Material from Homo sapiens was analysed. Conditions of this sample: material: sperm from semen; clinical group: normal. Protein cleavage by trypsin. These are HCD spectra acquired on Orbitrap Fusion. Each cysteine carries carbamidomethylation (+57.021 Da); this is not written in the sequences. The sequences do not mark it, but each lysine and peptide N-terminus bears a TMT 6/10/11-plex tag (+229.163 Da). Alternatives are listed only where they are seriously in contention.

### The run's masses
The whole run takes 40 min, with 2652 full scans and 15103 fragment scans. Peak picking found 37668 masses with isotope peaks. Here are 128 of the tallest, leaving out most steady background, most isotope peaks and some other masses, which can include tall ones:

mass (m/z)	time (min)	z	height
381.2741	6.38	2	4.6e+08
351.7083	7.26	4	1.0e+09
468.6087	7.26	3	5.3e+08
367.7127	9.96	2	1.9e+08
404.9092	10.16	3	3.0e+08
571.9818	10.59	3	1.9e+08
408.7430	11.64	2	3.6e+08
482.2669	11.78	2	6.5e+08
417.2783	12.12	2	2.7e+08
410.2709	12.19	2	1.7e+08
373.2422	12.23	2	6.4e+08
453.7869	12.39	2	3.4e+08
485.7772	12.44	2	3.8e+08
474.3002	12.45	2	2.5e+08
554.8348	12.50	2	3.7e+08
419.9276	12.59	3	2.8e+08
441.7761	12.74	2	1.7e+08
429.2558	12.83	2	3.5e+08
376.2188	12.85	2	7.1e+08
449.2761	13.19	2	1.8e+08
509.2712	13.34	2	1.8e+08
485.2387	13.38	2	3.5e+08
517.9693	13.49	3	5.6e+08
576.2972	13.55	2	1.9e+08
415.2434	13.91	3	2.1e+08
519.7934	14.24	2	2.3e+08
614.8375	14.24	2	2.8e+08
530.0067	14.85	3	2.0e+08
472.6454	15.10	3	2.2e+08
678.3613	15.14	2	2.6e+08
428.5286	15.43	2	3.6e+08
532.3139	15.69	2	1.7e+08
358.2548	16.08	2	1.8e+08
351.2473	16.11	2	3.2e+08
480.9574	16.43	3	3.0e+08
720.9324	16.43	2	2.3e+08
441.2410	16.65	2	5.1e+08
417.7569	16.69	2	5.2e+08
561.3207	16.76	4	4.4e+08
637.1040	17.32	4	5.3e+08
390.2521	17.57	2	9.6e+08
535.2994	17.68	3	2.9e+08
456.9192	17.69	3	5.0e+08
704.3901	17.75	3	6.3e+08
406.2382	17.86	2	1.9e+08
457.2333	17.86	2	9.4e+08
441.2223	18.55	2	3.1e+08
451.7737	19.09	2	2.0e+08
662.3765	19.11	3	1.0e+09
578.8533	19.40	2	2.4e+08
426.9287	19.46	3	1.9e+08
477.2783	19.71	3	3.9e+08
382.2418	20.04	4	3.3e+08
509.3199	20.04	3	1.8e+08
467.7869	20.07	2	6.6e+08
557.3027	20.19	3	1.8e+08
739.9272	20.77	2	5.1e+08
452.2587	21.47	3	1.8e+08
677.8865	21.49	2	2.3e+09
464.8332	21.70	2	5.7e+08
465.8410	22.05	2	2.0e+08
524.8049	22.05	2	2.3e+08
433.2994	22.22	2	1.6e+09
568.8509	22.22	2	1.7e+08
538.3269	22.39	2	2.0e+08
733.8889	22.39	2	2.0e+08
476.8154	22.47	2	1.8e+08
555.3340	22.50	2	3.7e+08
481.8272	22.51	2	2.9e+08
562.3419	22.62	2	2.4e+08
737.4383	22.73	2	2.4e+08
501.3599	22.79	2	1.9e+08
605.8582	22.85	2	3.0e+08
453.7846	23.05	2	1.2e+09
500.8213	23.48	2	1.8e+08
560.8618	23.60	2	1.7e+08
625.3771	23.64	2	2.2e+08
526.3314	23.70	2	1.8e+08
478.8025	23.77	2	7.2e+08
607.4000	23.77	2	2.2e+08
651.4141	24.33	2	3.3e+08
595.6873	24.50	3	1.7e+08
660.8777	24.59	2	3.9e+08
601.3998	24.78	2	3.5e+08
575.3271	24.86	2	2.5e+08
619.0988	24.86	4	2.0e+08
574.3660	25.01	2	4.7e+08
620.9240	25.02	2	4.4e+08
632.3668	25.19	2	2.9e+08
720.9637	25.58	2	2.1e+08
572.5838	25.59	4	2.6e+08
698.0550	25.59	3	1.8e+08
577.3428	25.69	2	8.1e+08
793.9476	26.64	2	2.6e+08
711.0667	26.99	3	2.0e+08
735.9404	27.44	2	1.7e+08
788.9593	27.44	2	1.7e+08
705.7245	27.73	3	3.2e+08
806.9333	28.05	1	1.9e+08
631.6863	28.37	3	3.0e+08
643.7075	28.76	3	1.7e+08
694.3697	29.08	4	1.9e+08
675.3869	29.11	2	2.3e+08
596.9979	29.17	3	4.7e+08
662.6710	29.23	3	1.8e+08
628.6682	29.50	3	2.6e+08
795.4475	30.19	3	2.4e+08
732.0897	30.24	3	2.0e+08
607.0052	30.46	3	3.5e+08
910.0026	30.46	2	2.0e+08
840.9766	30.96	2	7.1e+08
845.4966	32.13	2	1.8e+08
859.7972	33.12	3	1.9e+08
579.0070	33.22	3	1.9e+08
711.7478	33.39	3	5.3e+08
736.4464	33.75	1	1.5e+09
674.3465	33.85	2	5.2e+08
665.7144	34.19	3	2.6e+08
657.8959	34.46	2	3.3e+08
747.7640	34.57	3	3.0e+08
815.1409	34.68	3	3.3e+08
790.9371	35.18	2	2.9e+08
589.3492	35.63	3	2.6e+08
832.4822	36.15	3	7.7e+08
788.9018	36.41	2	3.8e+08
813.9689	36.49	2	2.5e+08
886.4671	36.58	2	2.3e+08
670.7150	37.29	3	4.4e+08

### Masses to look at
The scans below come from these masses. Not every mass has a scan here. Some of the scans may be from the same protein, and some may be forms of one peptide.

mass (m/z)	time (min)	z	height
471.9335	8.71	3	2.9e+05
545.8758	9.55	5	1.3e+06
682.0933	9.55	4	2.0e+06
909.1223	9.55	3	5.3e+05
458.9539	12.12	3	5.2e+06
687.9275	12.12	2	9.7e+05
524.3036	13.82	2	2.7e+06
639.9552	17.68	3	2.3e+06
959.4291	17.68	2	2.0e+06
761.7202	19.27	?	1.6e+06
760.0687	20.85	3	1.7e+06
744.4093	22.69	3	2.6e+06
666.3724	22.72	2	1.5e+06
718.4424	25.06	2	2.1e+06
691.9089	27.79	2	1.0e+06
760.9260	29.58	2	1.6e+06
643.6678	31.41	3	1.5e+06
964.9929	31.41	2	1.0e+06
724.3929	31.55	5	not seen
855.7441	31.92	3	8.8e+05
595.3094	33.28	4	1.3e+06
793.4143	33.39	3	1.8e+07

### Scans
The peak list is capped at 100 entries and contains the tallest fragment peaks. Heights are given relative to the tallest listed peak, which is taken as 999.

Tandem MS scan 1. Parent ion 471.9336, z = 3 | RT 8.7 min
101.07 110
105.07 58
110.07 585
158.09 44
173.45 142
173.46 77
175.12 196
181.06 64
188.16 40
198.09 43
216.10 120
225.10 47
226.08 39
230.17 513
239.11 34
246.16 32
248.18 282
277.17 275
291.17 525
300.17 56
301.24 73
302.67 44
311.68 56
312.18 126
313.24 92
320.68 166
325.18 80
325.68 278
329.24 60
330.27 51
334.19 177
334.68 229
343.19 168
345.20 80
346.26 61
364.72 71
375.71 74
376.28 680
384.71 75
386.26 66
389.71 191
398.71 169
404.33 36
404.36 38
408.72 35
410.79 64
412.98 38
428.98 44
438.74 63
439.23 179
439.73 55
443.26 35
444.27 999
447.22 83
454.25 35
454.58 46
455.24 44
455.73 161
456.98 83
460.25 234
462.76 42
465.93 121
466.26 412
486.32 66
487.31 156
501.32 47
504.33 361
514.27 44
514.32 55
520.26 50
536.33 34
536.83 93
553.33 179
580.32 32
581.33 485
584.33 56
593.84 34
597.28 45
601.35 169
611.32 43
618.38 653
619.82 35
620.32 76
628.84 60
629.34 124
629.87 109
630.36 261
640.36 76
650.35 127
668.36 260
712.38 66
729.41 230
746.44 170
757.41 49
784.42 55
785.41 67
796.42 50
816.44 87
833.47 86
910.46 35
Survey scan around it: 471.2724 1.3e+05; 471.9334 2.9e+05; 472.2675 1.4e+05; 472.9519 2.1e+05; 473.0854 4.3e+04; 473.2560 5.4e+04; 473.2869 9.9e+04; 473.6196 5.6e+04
Fragment ions:
y1 376.28
y2 504.33
y3 618.38
y4 746.44
y5 833.47
b1 329.24
b2 444.27
b3 581.33
b3++ 291.17
b4 668.36
b4++ 334.68
b5 796.42
b5++ 398.71
b6 910.46
b6++ 455.73
y2-H2O 486.32
y2-NH3 487.31
y3-NH3 601.35
y4-NH3 729.41
y5-NH3 816.44
y5-NH3++ 408.72
b4-H2O 650.35
b4-H2O++ 325.68
b5-H2O++ 389.71
b6-NH3++ 447.22
a1 301.24
a3 553.33
a4 640.36
precursor-H2O+++ 465.93
precursor-NH3+++ 466.26
internal SQ-H2O 198.09
internal SQ 216.10
internal HS 225.10
imm. Q 101.07
imm. H 110.07
cleaved tag 230.17
Proposed sequence: VDHSQNQK
How sure: near certain
Source protein: N-alpha-acetyltransferase 50 (NAA50, Q9GZZ1)

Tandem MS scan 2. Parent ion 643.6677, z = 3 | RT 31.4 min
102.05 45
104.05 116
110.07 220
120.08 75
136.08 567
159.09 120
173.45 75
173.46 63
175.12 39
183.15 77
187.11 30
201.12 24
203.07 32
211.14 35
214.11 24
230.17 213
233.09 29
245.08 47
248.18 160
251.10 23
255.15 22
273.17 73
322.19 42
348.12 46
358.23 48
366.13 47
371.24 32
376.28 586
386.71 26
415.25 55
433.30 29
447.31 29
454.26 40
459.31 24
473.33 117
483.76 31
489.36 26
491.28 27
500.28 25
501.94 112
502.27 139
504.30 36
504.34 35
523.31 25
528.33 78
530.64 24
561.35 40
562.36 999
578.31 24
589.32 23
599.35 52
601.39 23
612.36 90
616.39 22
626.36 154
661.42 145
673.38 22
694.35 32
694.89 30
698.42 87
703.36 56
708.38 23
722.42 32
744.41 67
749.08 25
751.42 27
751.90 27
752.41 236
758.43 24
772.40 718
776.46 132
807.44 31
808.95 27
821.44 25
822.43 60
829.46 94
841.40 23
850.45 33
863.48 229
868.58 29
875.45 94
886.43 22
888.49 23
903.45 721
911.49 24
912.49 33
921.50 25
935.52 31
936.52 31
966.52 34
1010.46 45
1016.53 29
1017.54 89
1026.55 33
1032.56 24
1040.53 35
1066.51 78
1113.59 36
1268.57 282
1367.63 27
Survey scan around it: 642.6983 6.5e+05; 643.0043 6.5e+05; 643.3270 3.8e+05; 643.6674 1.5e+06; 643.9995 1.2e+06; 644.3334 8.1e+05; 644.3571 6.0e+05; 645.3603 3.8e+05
Fragment ions:
y1 376.28
y2 562.36
y3 661.42
y4 776.46
y5 863.48
y6 1026.55
b1 358.23
b2 415.25
b3 528.33
b5 772.40
b6 903.45
b7 1066.51
b9 1268.57
b10 1367.63
y2-NH3++ 273.17
a5 744.41
a6 875.45
internal SD 203.07
internal YS-H2O 233.09
internal DE 245.08
internal YS 251.10
internal YSD-H2O 348.12
internal YSD 366.13
imm. E 102.05
imm. M 104.05
imm. Y 136.08
imm. W 159.09
cleaved tag 230.17
Proposed sequence: QGLDEMYSDVWK
How sure: near certain
Source protein: RUN and FYVE domain-containing protein 1 (RUFY1, Q96T51)

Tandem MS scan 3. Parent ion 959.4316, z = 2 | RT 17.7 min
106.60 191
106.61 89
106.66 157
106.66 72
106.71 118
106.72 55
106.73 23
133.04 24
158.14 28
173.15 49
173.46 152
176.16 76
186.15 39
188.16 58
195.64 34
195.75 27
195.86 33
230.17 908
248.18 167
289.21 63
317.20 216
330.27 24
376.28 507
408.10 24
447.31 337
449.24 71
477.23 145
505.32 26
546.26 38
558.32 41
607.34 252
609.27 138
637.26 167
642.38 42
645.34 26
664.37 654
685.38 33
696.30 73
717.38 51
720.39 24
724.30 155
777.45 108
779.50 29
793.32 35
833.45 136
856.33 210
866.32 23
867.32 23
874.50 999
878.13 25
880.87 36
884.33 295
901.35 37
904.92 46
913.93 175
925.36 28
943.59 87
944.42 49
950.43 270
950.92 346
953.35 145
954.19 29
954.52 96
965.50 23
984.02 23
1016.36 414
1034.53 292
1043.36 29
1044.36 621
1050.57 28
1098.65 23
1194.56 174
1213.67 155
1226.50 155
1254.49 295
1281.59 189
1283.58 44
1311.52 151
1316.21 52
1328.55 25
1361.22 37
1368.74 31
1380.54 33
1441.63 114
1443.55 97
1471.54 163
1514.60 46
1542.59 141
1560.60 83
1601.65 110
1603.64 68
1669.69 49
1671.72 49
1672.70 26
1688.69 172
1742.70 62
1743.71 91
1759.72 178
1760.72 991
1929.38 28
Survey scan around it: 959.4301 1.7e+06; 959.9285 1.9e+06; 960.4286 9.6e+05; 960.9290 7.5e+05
Fragment ions:
y1 376.28
y2 447.31
y3 607.34
y4 664.37
y5 777.45
y6 874.50
y7 1034.53
y8 1194.56
y9 1281.59
y10 1441.63
y11 1601.65
b1 317.20
b2 477.23
b3 637.26
b4 724.30
b5 884.33
b6 1044.36
b8 1254.49
b9 1311.52
b10 1471.54
b11 1542.59
b5-H2O 866.32
a1 289.21
a2 449.24
a3 609.27
a4 696.30
a5 856.33
a6 1016.36
a8 1226.50
a10 1443.55
a11 1514.60
precursor-H2O++ 950.43
precursor-NH3++ 950.92
internal CCS 408.10
imm. C(cam) 133.04
cleaved tag 230.17
b5-H2O iso1 867.32
Proposed sequence: SCCSCCPLGCAK
How sure: near certain
Source protein: Metallothionein 1H-like protein 1 (MT1HL1, P0DM35) (or a close relative)

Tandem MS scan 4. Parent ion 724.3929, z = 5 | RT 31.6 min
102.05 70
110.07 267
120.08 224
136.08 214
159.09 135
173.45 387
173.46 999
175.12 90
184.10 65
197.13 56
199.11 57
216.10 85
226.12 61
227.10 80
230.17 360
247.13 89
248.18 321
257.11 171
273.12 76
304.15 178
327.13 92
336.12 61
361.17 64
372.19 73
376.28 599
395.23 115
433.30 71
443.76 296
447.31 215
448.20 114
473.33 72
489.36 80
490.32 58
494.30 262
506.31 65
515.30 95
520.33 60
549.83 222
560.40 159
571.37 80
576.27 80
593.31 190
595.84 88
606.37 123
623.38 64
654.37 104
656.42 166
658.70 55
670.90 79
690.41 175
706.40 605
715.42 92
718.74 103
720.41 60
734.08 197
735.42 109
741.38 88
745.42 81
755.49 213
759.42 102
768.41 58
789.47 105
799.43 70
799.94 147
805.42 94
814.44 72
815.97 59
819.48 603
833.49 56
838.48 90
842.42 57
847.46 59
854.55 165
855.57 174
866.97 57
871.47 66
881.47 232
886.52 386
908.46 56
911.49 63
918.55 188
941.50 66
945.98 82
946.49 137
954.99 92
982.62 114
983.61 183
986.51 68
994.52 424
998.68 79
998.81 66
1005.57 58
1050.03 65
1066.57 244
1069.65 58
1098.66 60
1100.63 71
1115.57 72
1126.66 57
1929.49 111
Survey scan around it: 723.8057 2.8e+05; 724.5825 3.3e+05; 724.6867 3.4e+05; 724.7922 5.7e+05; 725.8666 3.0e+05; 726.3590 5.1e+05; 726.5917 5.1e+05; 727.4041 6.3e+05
Fragment ions:
y1 376.28
y3 654.37
y4++ 506.31
y5 1098.66
y5++ 549.83
y6++ 606.37
y7++ 670.90
y8++ 735.42
y9++ 799.94
y10++ 881.47
y11++ 945.98
y12++ 994.52
y14++ 1115.57
b3 593.31
b4 706.40
b5 819.48
b6 918.55
y13-NH3++ 1050.03
internal SQG 273.12
internal VSQG 372.19
imm. E 102.05
imm. Y 136.08
cleaved tag 230.17
y11++ iso1 946.49
Proposed sequence: YAELLVSQGVVNQPEYEEEISKYDK
How sure: near certain
Source protein: 2-oxoglutarate dehydrogenase complex component E1 (OGDH, Q02218)

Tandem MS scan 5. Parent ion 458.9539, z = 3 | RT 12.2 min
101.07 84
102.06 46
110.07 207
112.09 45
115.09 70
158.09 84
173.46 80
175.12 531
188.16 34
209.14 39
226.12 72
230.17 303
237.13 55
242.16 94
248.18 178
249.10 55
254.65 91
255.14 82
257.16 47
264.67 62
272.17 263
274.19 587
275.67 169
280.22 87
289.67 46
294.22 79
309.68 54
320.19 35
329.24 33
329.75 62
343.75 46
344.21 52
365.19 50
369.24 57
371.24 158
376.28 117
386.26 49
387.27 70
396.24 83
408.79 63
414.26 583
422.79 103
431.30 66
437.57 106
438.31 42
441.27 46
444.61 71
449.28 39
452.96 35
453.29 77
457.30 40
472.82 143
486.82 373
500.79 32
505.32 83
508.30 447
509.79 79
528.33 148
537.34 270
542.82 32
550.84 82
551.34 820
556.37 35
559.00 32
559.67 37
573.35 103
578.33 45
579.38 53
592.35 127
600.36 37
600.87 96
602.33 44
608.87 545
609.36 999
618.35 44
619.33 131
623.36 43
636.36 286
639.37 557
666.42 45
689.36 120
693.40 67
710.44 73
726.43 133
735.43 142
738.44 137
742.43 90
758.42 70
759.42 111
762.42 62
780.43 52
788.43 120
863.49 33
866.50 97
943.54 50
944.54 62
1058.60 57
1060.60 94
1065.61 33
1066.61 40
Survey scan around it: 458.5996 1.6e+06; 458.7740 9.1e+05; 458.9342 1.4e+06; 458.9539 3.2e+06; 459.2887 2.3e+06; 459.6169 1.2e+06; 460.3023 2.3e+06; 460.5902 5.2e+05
Fragment ions:
y1 175.12
y2 274.19
y5 602.33
y6 689.36
y7 788.43
b1++ 294.22
b2++ 343.75
b3++ 387.27
b4++ 422.79
b5++ 486.82
b6++ 551.34
b7++ 600.87
y1-NH3 158.09
y2-NH3 257.16
b6-NH3++ 542.82
precursor-H2O+++ 452.96
imm. Q 101.07
imm. E 102.06
imm. R-NH3 112.09
cleaved tag 230.17
Proposed sequence: KVSAQEVR
How sure: near certain
Source protein: Ezrin (EZR, P15311)

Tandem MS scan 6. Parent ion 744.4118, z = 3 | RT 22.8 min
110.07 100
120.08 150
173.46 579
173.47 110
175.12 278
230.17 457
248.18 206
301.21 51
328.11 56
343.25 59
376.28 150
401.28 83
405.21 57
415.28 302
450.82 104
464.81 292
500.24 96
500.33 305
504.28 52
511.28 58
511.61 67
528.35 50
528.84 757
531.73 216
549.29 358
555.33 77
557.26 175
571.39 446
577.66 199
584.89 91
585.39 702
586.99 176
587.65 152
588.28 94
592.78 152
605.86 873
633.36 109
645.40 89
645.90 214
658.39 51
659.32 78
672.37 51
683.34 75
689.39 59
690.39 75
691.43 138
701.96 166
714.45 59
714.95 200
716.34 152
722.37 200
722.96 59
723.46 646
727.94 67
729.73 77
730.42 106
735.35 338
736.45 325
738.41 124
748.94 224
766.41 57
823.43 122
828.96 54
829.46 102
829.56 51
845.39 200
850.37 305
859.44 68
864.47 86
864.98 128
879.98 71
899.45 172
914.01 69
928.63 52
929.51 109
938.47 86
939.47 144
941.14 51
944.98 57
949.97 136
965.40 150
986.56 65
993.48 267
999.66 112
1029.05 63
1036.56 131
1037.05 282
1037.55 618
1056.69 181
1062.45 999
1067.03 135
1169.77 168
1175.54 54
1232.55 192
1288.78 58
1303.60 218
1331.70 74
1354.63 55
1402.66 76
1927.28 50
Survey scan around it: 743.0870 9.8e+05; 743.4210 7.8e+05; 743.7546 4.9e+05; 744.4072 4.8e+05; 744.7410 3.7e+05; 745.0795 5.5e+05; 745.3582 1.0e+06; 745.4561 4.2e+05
Fragment ions:
y1 175.12
y3 405.21
y4 504.28
y6 735.35
y7 850.37
y8 965.40
y9 1062.45
y9++ 531.73
y10 1175.54
y11 1232.55
y12 1303.60
y13 1402.66
y15++ 944.98
b1 343.25
b3 829.56
b3++ 415.28
b4 928.63
b4++ 464.81
b5 999.66
b5++ 500.33
b6 1056.69
b6++ 528.84
b7 1169.77
b7++ 585.39
b10++ 748.94
b11++ 828.96
b12++ 864.47
b13++ 914.01
b15++ 1029.05
precursor-H2O+++ 738.41
internal PDD 328.11
cleaved tag 230.17
b11++ iso1 829.46
b12++ iso1 864.98
Proposed sequence: LKEVAGLPDDCAVTER
How sure: near certain
Source protein: Mevalonate kinase (MVK, Q03426)

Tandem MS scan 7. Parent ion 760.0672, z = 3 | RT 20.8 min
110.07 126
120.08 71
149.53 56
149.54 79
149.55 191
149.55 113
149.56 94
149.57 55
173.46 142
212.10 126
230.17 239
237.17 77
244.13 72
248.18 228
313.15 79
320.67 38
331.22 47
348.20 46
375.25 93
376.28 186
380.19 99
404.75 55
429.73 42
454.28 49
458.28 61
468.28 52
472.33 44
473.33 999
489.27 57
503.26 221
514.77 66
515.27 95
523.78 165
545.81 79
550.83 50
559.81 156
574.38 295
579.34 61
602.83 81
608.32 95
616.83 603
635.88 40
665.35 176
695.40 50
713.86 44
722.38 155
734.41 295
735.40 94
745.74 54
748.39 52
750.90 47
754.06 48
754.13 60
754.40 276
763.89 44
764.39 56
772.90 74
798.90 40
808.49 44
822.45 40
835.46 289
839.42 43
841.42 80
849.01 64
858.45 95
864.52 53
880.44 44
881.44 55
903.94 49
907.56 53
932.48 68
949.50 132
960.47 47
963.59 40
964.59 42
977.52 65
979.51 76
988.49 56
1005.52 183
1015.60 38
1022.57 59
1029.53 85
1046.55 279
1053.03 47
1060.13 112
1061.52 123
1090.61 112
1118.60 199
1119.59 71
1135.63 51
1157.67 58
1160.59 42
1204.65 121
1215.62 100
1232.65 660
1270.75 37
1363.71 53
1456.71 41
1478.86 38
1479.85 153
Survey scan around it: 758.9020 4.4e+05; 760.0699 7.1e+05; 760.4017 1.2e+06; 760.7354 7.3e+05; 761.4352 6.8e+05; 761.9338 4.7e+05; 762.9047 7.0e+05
Fragment ions:
y1 376.28
y2 473.33
y2++ 237.17
y3 574.38
y4 734.41
y5 835.46
y6 949.50
y7 1046.55
y7++ 523.78
y8 1160.59
b4++ 380.19
b5 858.45
b5++ 429.73
b6 1005.52
b6++ 503.26
b7 1118.60
b7++ 559.81
b8 1232.65
b8++ 616.83
b9++ 665.35
b10++ 722.38
b11++ 772.90
y6-NH3 932.48
y7-NH3 1029.53
y7-H2O++ 514.77
y7-NH3++ 515.27
b5-NH3 841.42
b6-NH3 988.49
b8-NH3 1215.62
b8-NH3++ 608.32
b10-NH3++ 713.86
b11-H2O++ 763.89
b11-NH3++ 764.39
a6 977.52
a7 1090.61
a8 1204.65
precursor-H2O+++ 754.06
precursor-NH3+++ 754.40
internal NP 212.10
internal PNT 313.15
internal EVFL 489.27
imm. F 120.08
cleaved tag 230.17
Proposed sequence: DREEVFLNPNTCTPK
How sure: near certain
Source protein: Lipase member I (LIPI, Q6XZB0)

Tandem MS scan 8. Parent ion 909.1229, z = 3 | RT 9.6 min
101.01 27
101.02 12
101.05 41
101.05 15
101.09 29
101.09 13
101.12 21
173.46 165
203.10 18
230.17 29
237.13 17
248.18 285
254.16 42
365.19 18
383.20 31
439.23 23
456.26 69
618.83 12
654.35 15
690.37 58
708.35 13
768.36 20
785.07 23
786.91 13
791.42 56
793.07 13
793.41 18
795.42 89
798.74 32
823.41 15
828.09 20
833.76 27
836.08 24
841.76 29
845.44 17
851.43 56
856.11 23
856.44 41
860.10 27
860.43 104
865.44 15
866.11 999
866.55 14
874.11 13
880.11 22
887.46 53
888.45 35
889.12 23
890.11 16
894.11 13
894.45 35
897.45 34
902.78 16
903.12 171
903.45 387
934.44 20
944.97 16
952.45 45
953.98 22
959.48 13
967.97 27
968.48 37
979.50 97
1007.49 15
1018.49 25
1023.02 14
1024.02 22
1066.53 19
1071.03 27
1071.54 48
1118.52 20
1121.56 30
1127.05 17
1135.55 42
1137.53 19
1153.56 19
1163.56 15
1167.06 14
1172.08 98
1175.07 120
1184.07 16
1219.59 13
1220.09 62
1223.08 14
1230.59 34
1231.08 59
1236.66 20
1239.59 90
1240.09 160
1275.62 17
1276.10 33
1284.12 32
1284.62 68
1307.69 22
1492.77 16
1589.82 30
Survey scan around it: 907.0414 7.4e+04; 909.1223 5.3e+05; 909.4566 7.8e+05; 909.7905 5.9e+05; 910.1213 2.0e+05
Fragment ions:
y2 203.10
y6 690.37
y7 791.42
y9 1007.49
b16++ 903.45
b17++ 967.97
b18++ 1018.49
b20++ 1135.55
b21++ 1184.07
y4-NH3 439.23
b16-H2O++ 894.45
b20-NH3++ 1127.05
b21-H2O++ 1175.07
precursor-H2O+++ 903.12
cleaved tag 230.17
b17++ iso1 968.48
Proposed sequence: EPRPNSSPSPSPGQASETPHPRPS
How sure: very likely
Source protein: Sulfotransferase 2B1 (SULT2B1, O00204)

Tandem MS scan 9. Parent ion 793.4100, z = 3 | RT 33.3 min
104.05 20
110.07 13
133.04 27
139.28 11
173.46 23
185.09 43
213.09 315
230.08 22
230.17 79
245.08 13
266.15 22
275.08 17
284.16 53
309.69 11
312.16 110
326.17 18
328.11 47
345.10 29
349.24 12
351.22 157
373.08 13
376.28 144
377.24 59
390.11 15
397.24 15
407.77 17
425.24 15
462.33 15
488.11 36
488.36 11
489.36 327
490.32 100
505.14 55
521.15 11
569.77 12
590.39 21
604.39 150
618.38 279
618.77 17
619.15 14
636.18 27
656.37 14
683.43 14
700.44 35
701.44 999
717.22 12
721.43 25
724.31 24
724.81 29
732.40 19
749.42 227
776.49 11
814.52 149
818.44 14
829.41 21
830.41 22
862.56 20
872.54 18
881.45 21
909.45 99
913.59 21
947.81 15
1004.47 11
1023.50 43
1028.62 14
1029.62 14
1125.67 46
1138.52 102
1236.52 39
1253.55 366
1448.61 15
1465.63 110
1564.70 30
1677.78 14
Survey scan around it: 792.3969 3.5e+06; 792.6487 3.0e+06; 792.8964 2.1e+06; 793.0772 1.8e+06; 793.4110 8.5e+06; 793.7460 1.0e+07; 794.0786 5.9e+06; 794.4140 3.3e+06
Fragment ions:
y1 376.28
y2 489.36
y3 604.39
y4 701.44
y4++ 351.22
y5 814.52
y5++ 407.77
y6 913.59
y7 1028.62
y8 1125.67
b1 377.24
b2 490.32
b3 618.38
b4 749.42
b5 909.45
b6 1023.50
b7 1138.52
b8 1253.55
b10 1465.63
b11 1564.70
b12 1677.78
y4-H2O 683.43
b4-NH3 732.40
b8-NH3 1236.52
b10-NH3 1448.61
a1 349.24
a2 462.33
a3 590.39
a4 721.43
internal DP-CO 185.09
internal DP 213.09
internal ND 230.08
internal CN 275.08
internal PDV 312.16
internal LPD 326.17
internal DDP 328.11
internal NDD 345.10
internal CND 390.11
internal PDVL 425.24
internal CNDD 505.14
internal MCND 521.15
imm. M 104.05
imm. C(cam) 133.04
cleaved tag 230.17
Proposed sequence: FLQMCNDDPDVLPDLK
How sure: near certain
Source protein: 2-oxoglutarate dehydrogenase complex component E1 (OGDH, Q02218)

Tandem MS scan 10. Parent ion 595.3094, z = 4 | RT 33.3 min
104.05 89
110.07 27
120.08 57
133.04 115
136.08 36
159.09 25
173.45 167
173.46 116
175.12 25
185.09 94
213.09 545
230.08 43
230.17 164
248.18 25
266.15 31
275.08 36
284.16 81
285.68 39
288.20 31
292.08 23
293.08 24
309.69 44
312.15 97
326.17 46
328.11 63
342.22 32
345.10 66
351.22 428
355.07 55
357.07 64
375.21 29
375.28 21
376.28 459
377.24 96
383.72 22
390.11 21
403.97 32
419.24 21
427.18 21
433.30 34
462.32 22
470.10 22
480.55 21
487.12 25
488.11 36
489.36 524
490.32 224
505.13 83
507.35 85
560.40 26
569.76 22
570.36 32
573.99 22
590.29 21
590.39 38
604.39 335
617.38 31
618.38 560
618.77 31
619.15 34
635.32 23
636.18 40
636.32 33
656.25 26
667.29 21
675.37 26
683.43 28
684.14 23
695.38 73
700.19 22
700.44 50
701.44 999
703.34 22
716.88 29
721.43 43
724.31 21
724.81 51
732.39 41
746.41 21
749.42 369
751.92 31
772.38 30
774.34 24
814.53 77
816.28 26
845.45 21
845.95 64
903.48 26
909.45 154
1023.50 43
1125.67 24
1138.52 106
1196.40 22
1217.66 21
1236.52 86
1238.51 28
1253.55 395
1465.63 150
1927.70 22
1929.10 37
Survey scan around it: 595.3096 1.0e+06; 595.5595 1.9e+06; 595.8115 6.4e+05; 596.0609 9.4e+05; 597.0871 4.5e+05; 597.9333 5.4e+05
The same neutral mass as scan 9, at another charge and at about the same time. Recurring here: scan 9's b10, y1, y2, y3, y4, y4++, y5 and y8.
Fragment ions:
y1 376.28
y2 489.36
y3 604.39
y4 701.44
y4++ 351.22
y5 814.53
y8 1125.67
b1 377.24
b2 490.32
b3 618.38
b4 749.42
b5 909.45
b6 1023.50
b7 1138.52
b8 1253.55
b10 1465.63
y4-H2O 683.43
y4-H2O++ 342.22
b4-NH3 732.39
b8-NH3 1236.52
a2 462.32
a3 590.39
a4 721.43
internal DP-CO 185.09
internal DP 213.09
internal ND 230.08
internal CN 275.08
internal MC 292.08
internal PDV 312.15
internal LPD 326.17
internal DDP 328.11
internal NDD 345.10
internal CND 390.11
internal DPDV 427.18
internal CNDD 505.13
imm. M 104.05
imm. F 120.08
imm. C(cam) 133.04
cleaved tag 230.17
Proposed sequence: FLQMCNDDPDVLPDLK
How sure: near certain
Source protein: 2-oxoglutarate dehydrogenase complex component E1 (OGDH, Q02218)

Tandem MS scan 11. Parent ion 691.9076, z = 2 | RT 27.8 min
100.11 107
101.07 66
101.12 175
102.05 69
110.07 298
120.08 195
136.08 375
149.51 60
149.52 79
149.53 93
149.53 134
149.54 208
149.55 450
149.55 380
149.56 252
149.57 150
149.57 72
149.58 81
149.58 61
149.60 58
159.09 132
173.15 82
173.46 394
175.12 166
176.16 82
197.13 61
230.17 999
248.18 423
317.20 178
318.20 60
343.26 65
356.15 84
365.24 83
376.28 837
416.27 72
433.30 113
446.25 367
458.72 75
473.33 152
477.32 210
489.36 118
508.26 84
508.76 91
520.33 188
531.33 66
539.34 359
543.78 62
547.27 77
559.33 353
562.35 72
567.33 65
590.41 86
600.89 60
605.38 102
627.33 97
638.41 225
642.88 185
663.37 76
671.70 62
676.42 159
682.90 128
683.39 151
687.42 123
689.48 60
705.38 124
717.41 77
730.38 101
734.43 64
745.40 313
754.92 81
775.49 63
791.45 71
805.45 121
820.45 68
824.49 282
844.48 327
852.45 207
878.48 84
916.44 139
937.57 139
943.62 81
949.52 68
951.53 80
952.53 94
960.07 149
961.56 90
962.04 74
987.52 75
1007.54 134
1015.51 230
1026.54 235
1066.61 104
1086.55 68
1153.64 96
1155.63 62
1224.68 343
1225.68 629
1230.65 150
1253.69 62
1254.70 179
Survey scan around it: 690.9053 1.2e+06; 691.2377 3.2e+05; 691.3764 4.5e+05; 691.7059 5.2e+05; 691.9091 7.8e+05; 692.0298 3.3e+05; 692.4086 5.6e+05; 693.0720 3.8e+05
Fragment ions:
y1 376.28
y2 539.34
y3 638.41
y4 824.49
y5 937.57
y6 1066.61
b1 317.20
b2 446.25
b3 559.33
b4 745.40
b5 844.48
b6 1007.54
a3 531.33
a4 717.41
precursor-H2O++ 682.90
precursor-NH3++ 683.39
imm. E 102.05
imm. Y 136.08
imm. W 159.09
cleaved tag 230.17
Proposed sequence: SELWVYK
How sure: near certain
Source protein: Inositol 1,4,5-trisphosphate-gated calcium channel ITPR1 (ITPR1, Q14643)

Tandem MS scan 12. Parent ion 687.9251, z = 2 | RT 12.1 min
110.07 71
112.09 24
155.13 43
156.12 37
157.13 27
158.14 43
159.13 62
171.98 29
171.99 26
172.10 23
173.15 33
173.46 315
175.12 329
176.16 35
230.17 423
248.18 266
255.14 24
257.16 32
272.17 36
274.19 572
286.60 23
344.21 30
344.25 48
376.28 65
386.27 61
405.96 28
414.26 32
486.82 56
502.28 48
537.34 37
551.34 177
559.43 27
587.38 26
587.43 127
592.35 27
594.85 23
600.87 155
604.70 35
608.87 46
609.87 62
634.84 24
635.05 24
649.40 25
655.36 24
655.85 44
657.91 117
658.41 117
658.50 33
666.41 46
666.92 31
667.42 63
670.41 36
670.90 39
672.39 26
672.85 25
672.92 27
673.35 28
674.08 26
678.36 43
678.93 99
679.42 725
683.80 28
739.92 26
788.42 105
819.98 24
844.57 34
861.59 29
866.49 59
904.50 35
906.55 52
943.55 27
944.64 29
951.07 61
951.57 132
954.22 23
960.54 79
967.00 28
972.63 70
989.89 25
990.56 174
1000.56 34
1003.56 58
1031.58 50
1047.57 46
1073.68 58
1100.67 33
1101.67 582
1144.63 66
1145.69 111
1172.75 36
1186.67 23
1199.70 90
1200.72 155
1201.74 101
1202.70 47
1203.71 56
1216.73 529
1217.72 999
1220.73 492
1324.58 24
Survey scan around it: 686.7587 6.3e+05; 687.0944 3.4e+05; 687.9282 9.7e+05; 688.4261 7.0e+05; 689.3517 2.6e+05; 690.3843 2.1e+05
Same neutral mass as scan 5, in a different charge state and at about the same time. Recurring here: that scan's b5++, b6++, b7++, y1, y2 and y7.
Fragment ions:
y1 175.12
y2 274.19
y7 788.42
b1 587.43
b4 844.57
b5 972.63
b5++ 486.82
b6 1101.67
b6++ 551.34
b7++ 600.87
y2-NH3 257.16
a1 559.43
a2 658.50
a6 1073.68
precursor-NH3++ 679.42
imm. R-NH3 112.09
cleaved tag 230.17
Proposed sequence: KVSAQEVR
How sure: very likely
Source protein: Ezrin (EZR, P15311)

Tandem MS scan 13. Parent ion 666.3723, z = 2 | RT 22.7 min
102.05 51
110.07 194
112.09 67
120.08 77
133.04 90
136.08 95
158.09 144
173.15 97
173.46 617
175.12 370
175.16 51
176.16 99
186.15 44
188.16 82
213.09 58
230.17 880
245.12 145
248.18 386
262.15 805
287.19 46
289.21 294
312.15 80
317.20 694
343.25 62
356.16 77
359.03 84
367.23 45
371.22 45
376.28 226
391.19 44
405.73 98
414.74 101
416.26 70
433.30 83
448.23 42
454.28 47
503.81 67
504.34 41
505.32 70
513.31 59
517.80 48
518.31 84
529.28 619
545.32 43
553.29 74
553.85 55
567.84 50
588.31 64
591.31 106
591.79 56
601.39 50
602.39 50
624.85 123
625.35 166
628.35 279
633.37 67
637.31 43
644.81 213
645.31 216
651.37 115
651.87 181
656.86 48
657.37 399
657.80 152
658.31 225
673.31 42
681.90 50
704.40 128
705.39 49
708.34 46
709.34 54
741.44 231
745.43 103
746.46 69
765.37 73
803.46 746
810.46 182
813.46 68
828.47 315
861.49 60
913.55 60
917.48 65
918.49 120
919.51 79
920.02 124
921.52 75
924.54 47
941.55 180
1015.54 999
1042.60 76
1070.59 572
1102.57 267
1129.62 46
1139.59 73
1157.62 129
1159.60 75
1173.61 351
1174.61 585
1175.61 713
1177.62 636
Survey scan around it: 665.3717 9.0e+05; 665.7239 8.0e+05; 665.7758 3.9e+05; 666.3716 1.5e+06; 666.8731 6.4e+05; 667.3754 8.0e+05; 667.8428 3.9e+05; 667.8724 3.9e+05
Fragment ions:
y1 175.12
y2 262.15
y3 391.19
y5 591.31
y6 704.40
y7 803.46
y8 918.49
y9 1015.54
b1 317.20
b3 529.28
b4 628.35
b5 741.44
b6 828.47
b7 941.55
b8 1070.59
b9 1157.62
y1-NH3 158.09
y2-NH3 245.12
b6-H2O 810.46
a1 289.21
a7 913.55
a8 1042.60
a9 1129.62
precursor-H2O++ 657.37
internal PD 213.09
internal PDV 312.15
internal PDVLSL 625.35
imm. E 102.05
imm. R-NH3 112.09
cleaved tag 230.17
Proposed sequence: SPDVLSLESR
How sure: near certain
Source protein: Centrosomal protein of 135 kDa (CEP135, Q66GS9)

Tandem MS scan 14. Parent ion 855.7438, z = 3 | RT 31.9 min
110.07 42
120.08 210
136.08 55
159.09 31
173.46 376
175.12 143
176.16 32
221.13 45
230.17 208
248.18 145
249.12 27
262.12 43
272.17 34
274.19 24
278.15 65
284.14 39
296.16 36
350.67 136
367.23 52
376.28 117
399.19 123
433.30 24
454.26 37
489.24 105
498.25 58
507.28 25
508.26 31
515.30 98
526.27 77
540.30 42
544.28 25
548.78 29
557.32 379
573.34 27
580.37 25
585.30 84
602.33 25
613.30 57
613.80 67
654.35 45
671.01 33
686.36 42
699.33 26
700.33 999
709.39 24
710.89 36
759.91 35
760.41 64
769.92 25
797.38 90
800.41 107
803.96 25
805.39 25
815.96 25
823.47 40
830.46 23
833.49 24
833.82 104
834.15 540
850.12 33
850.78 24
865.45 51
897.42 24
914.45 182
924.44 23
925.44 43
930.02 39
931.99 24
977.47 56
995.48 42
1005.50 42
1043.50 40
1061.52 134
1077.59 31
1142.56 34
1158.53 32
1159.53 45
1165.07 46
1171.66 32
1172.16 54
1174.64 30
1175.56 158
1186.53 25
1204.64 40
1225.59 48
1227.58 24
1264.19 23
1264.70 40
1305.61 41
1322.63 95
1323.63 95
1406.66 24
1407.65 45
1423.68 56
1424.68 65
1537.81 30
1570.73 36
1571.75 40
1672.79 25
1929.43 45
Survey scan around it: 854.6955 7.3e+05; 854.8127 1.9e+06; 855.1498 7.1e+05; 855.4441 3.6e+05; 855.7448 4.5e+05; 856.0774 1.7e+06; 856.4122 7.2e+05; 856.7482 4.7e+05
Fragment ions:
y1 175.12
y2 274.19
y4 557.32
y5 686.36
y6 800.41
y7 914.45
y8 1061.52
y9 1175.56
y10 1322.63
y11 1423.68
y12 1570.73
b1 367.23
b2 454.26
b3 585.30
b4 700.33
b4++ 350.67
b5 797.38
b5++ 399.19
b7 995.48
b7++ 498.25
b8 1142.56
y4-NH3 540.30
y7-NH3 897.42
y8-H2O 1043.50
y9-NH3 1158.53
y10-NH3 1305.61
y11-NH3 1406.66
b7-H2O 977.47
b7-H2O++ 489.24
b9-H2O 1225.59
b9-H2O++ 613.30
internal TF-CO 221.13
internal TF 249.12
internal FN 262.12
internal PPT-H2O 278.15
internal PW 284.14
internal PPT 296.16
internal PPTFT 544.28
imm. H 110.07
imm. F 120.08
imm. W 159.09
cleaved tag 230.17
b9-H2O++ iso1 613.80
y9-NH3 iso1 1159.53
y10 iso1 1323.63
y11 iso1 1424.68
Proposed sequence: HSMDPPTFTFNFNNEPWVR
How sure: near certain
Source protein: DNA dC->dU-editing enzyme APOBEC-3G (APOBEC3G, Q9HC16)

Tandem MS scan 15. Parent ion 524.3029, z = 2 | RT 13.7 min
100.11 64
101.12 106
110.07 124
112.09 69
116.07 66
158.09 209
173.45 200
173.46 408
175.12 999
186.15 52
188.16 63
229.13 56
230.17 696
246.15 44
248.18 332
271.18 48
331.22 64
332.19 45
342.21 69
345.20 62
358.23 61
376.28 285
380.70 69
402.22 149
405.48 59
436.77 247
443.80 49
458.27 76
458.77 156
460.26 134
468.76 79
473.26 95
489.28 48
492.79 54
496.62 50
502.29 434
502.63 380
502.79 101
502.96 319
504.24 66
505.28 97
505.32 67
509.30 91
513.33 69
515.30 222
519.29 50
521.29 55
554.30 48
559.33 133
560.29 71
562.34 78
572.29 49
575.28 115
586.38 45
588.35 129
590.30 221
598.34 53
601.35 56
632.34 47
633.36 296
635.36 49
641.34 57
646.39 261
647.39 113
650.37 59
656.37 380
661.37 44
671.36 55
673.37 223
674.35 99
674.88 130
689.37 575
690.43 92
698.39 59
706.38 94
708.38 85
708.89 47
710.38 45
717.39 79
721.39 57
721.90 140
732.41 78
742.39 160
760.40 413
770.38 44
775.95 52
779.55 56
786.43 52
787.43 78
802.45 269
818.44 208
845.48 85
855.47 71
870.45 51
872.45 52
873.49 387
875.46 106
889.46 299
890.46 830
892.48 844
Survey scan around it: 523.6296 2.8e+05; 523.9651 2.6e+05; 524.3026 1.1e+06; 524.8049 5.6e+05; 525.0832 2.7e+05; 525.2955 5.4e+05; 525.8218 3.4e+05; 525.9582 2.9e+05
Fragment ions:
y1 175.12
y4 489.28
y5 588.35
y6 717.39
b1 331.22
b2 460.26
b3 559.33
b4 673.37
b5 760.40
b6 873.49
y1-NH3 158.09
y2-NH3 271.18
b5-H2O 742.39
b6-H2O 855.47
a5 732.41
precursor-H2O++ 515.30
imm. R-NH3 112.09
cleaved tag 230.17
Proposed sequence: TEVNSLR
How sure: near certain
Source protein: Centrosomal protein of 135 kDa (CEP135, Q66GS9)

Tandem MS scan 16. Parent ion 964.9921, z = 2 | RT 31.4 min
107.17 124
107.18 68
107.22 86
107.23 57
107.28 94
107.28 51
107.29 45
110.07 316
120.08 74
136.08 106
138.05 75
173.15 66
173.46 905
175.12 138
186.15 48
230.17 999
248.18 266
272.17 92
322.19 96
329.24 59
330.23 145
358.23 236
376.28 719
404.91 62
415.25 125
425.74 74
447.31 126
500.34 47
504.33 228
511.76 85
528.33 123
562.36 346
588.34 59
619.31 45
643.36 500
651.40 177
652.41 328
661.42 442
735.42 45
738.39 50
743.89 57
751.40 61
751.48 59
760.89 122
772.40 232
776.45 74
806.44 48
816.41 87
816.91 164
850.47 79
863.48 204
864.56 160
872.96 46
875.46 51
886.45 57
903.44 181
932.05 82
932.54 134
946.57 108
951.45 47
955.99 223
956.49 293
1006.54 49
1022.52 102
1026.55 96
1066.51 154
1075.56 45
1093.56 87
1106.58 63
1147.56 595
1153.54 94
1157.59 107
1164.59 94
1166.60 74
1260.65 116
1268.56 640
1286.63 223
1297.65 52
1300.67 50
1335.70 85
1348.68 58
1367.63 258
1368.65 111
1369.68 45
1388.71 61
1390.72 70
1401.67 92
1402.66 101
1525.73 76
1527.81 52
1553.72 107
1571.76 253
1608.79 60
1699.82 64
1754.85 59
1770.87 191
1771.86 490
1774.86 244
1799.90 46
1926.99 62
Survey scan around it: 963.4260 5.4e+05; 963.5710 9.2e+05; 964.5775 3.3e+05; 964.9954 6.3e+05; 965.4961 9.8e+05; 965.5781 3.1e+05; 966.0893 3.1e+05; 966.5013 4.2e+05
The same neutral mass as scan 2, at another charge and at about the same time. Recurring here: scan 2's b9, b10, y1, y2, y3, y4, y5 and y6.
Fragment ions:
y1 376.28
y2 562.36
y3 661.42
y4 776.45
y5 863.48
y6 1026.55
y7 1157.59
y8 1286.63
y9 1401.67
y11 1571.76
b1 358.23
b2 415.25
b3 528.33
b4 643.36
b5 772.40
b6 903.44
b7 1066.51
b8 1153.54
b9 1268.56
b10 1367.63
b11 1553.72
a1 330.23
a3 500.34
a11 1525.73
precursor-H2O++ 955.99
imm. Y 136.08
cleaved tag 230.17
precursor-H2O++ iso1 956.49
y9 iso1 1402.66
Proposed sequence: QGLDEMYSDVWK
How sure: near certain
Source protein: RUN and FYVE domain-containing protein 1 (RUFY1, Q96T51)

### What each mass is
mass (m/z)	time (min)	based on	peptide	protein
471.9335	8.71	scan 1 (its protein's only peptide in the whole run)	VDHSQNQK	NAA50 (rests on one peptide)
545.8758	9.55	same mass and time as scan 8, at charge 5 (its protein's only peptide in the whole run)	EPRPNSSPSPSPGQASETPHPRPS	SULT2B1 (rests on one peptide)
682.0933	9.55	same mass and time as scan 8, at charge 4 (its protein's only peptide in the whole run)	EPRPNSSPSPSPGQASETPHPRPS	SULT2B1 (rests on one peptide)
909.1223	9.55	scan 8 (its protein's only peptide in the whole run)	EPRPNSSPSPSPGQASETPHPRPS	SULT2B1 (rests on one peptide)
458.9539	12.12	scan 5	KVSAQEVR	EZR
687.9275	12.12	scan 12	KVSAQEVR	EZR
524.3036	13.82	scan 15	TEVNSLR	CEP135
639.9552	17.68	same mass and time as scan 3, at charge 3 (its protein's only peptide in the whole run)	SCCSCCPLGCAK	MT1HL1 (or a close relative) (rests on one peptide)
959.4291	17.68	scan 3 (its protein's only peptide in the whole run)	SCCSCCPLGCAK	MT1HL1 (or a close relative) (rests on one peptide)
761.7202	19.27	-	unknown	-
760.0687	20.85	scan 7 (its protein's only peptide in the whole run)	DREEVFLNPNTCTPK	LIPI (rests on one peptide)
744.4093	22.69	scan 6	LKEVAGLPDDCAVTER	MVK
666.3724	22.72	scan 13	SPDVLSLESR	CEP135
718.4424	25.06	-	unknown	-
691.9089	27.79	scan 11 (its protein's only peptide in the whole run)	SELWVYK	ITPR1 (rests on one peptide)
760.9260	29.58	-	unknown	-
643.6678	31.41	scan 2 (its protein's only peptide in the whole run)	QGLDEMYSDVWK	RUFY1 (rests on one peptide)
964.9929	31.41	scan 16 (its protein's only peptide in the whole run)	QGLDEMYSDVWK	RUFY1 (rests on one peptide)
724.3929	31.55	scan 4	YAELLVSQGVVNQPEYEEEISKYDK	OGDH
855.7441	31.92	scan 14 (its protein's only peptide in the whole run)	HSMDPPTFTFNFNNEPWVR	APOBEC3G (rests on one peptide)
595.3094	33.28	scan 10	FLQMCNDDPDVLPDLK	OGDH
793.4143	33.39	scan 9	FLQMCNDDPDVLPDLK	OGDH

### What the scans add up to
- Scans 4, 9 and 10: 2 peptides of 2-oxoglutarate dehydrogenase complex component E1 (OGDH, Q02218). These scans cover residues 540-564 and 798-813 of its 1023 residues.
- Scans 13 and 15: 2 peptides of Centrosomal protein of 135 kDa (CEP135, Q66GS9). These scans cover residues 253-262 and 664-670 of its 1140 residues.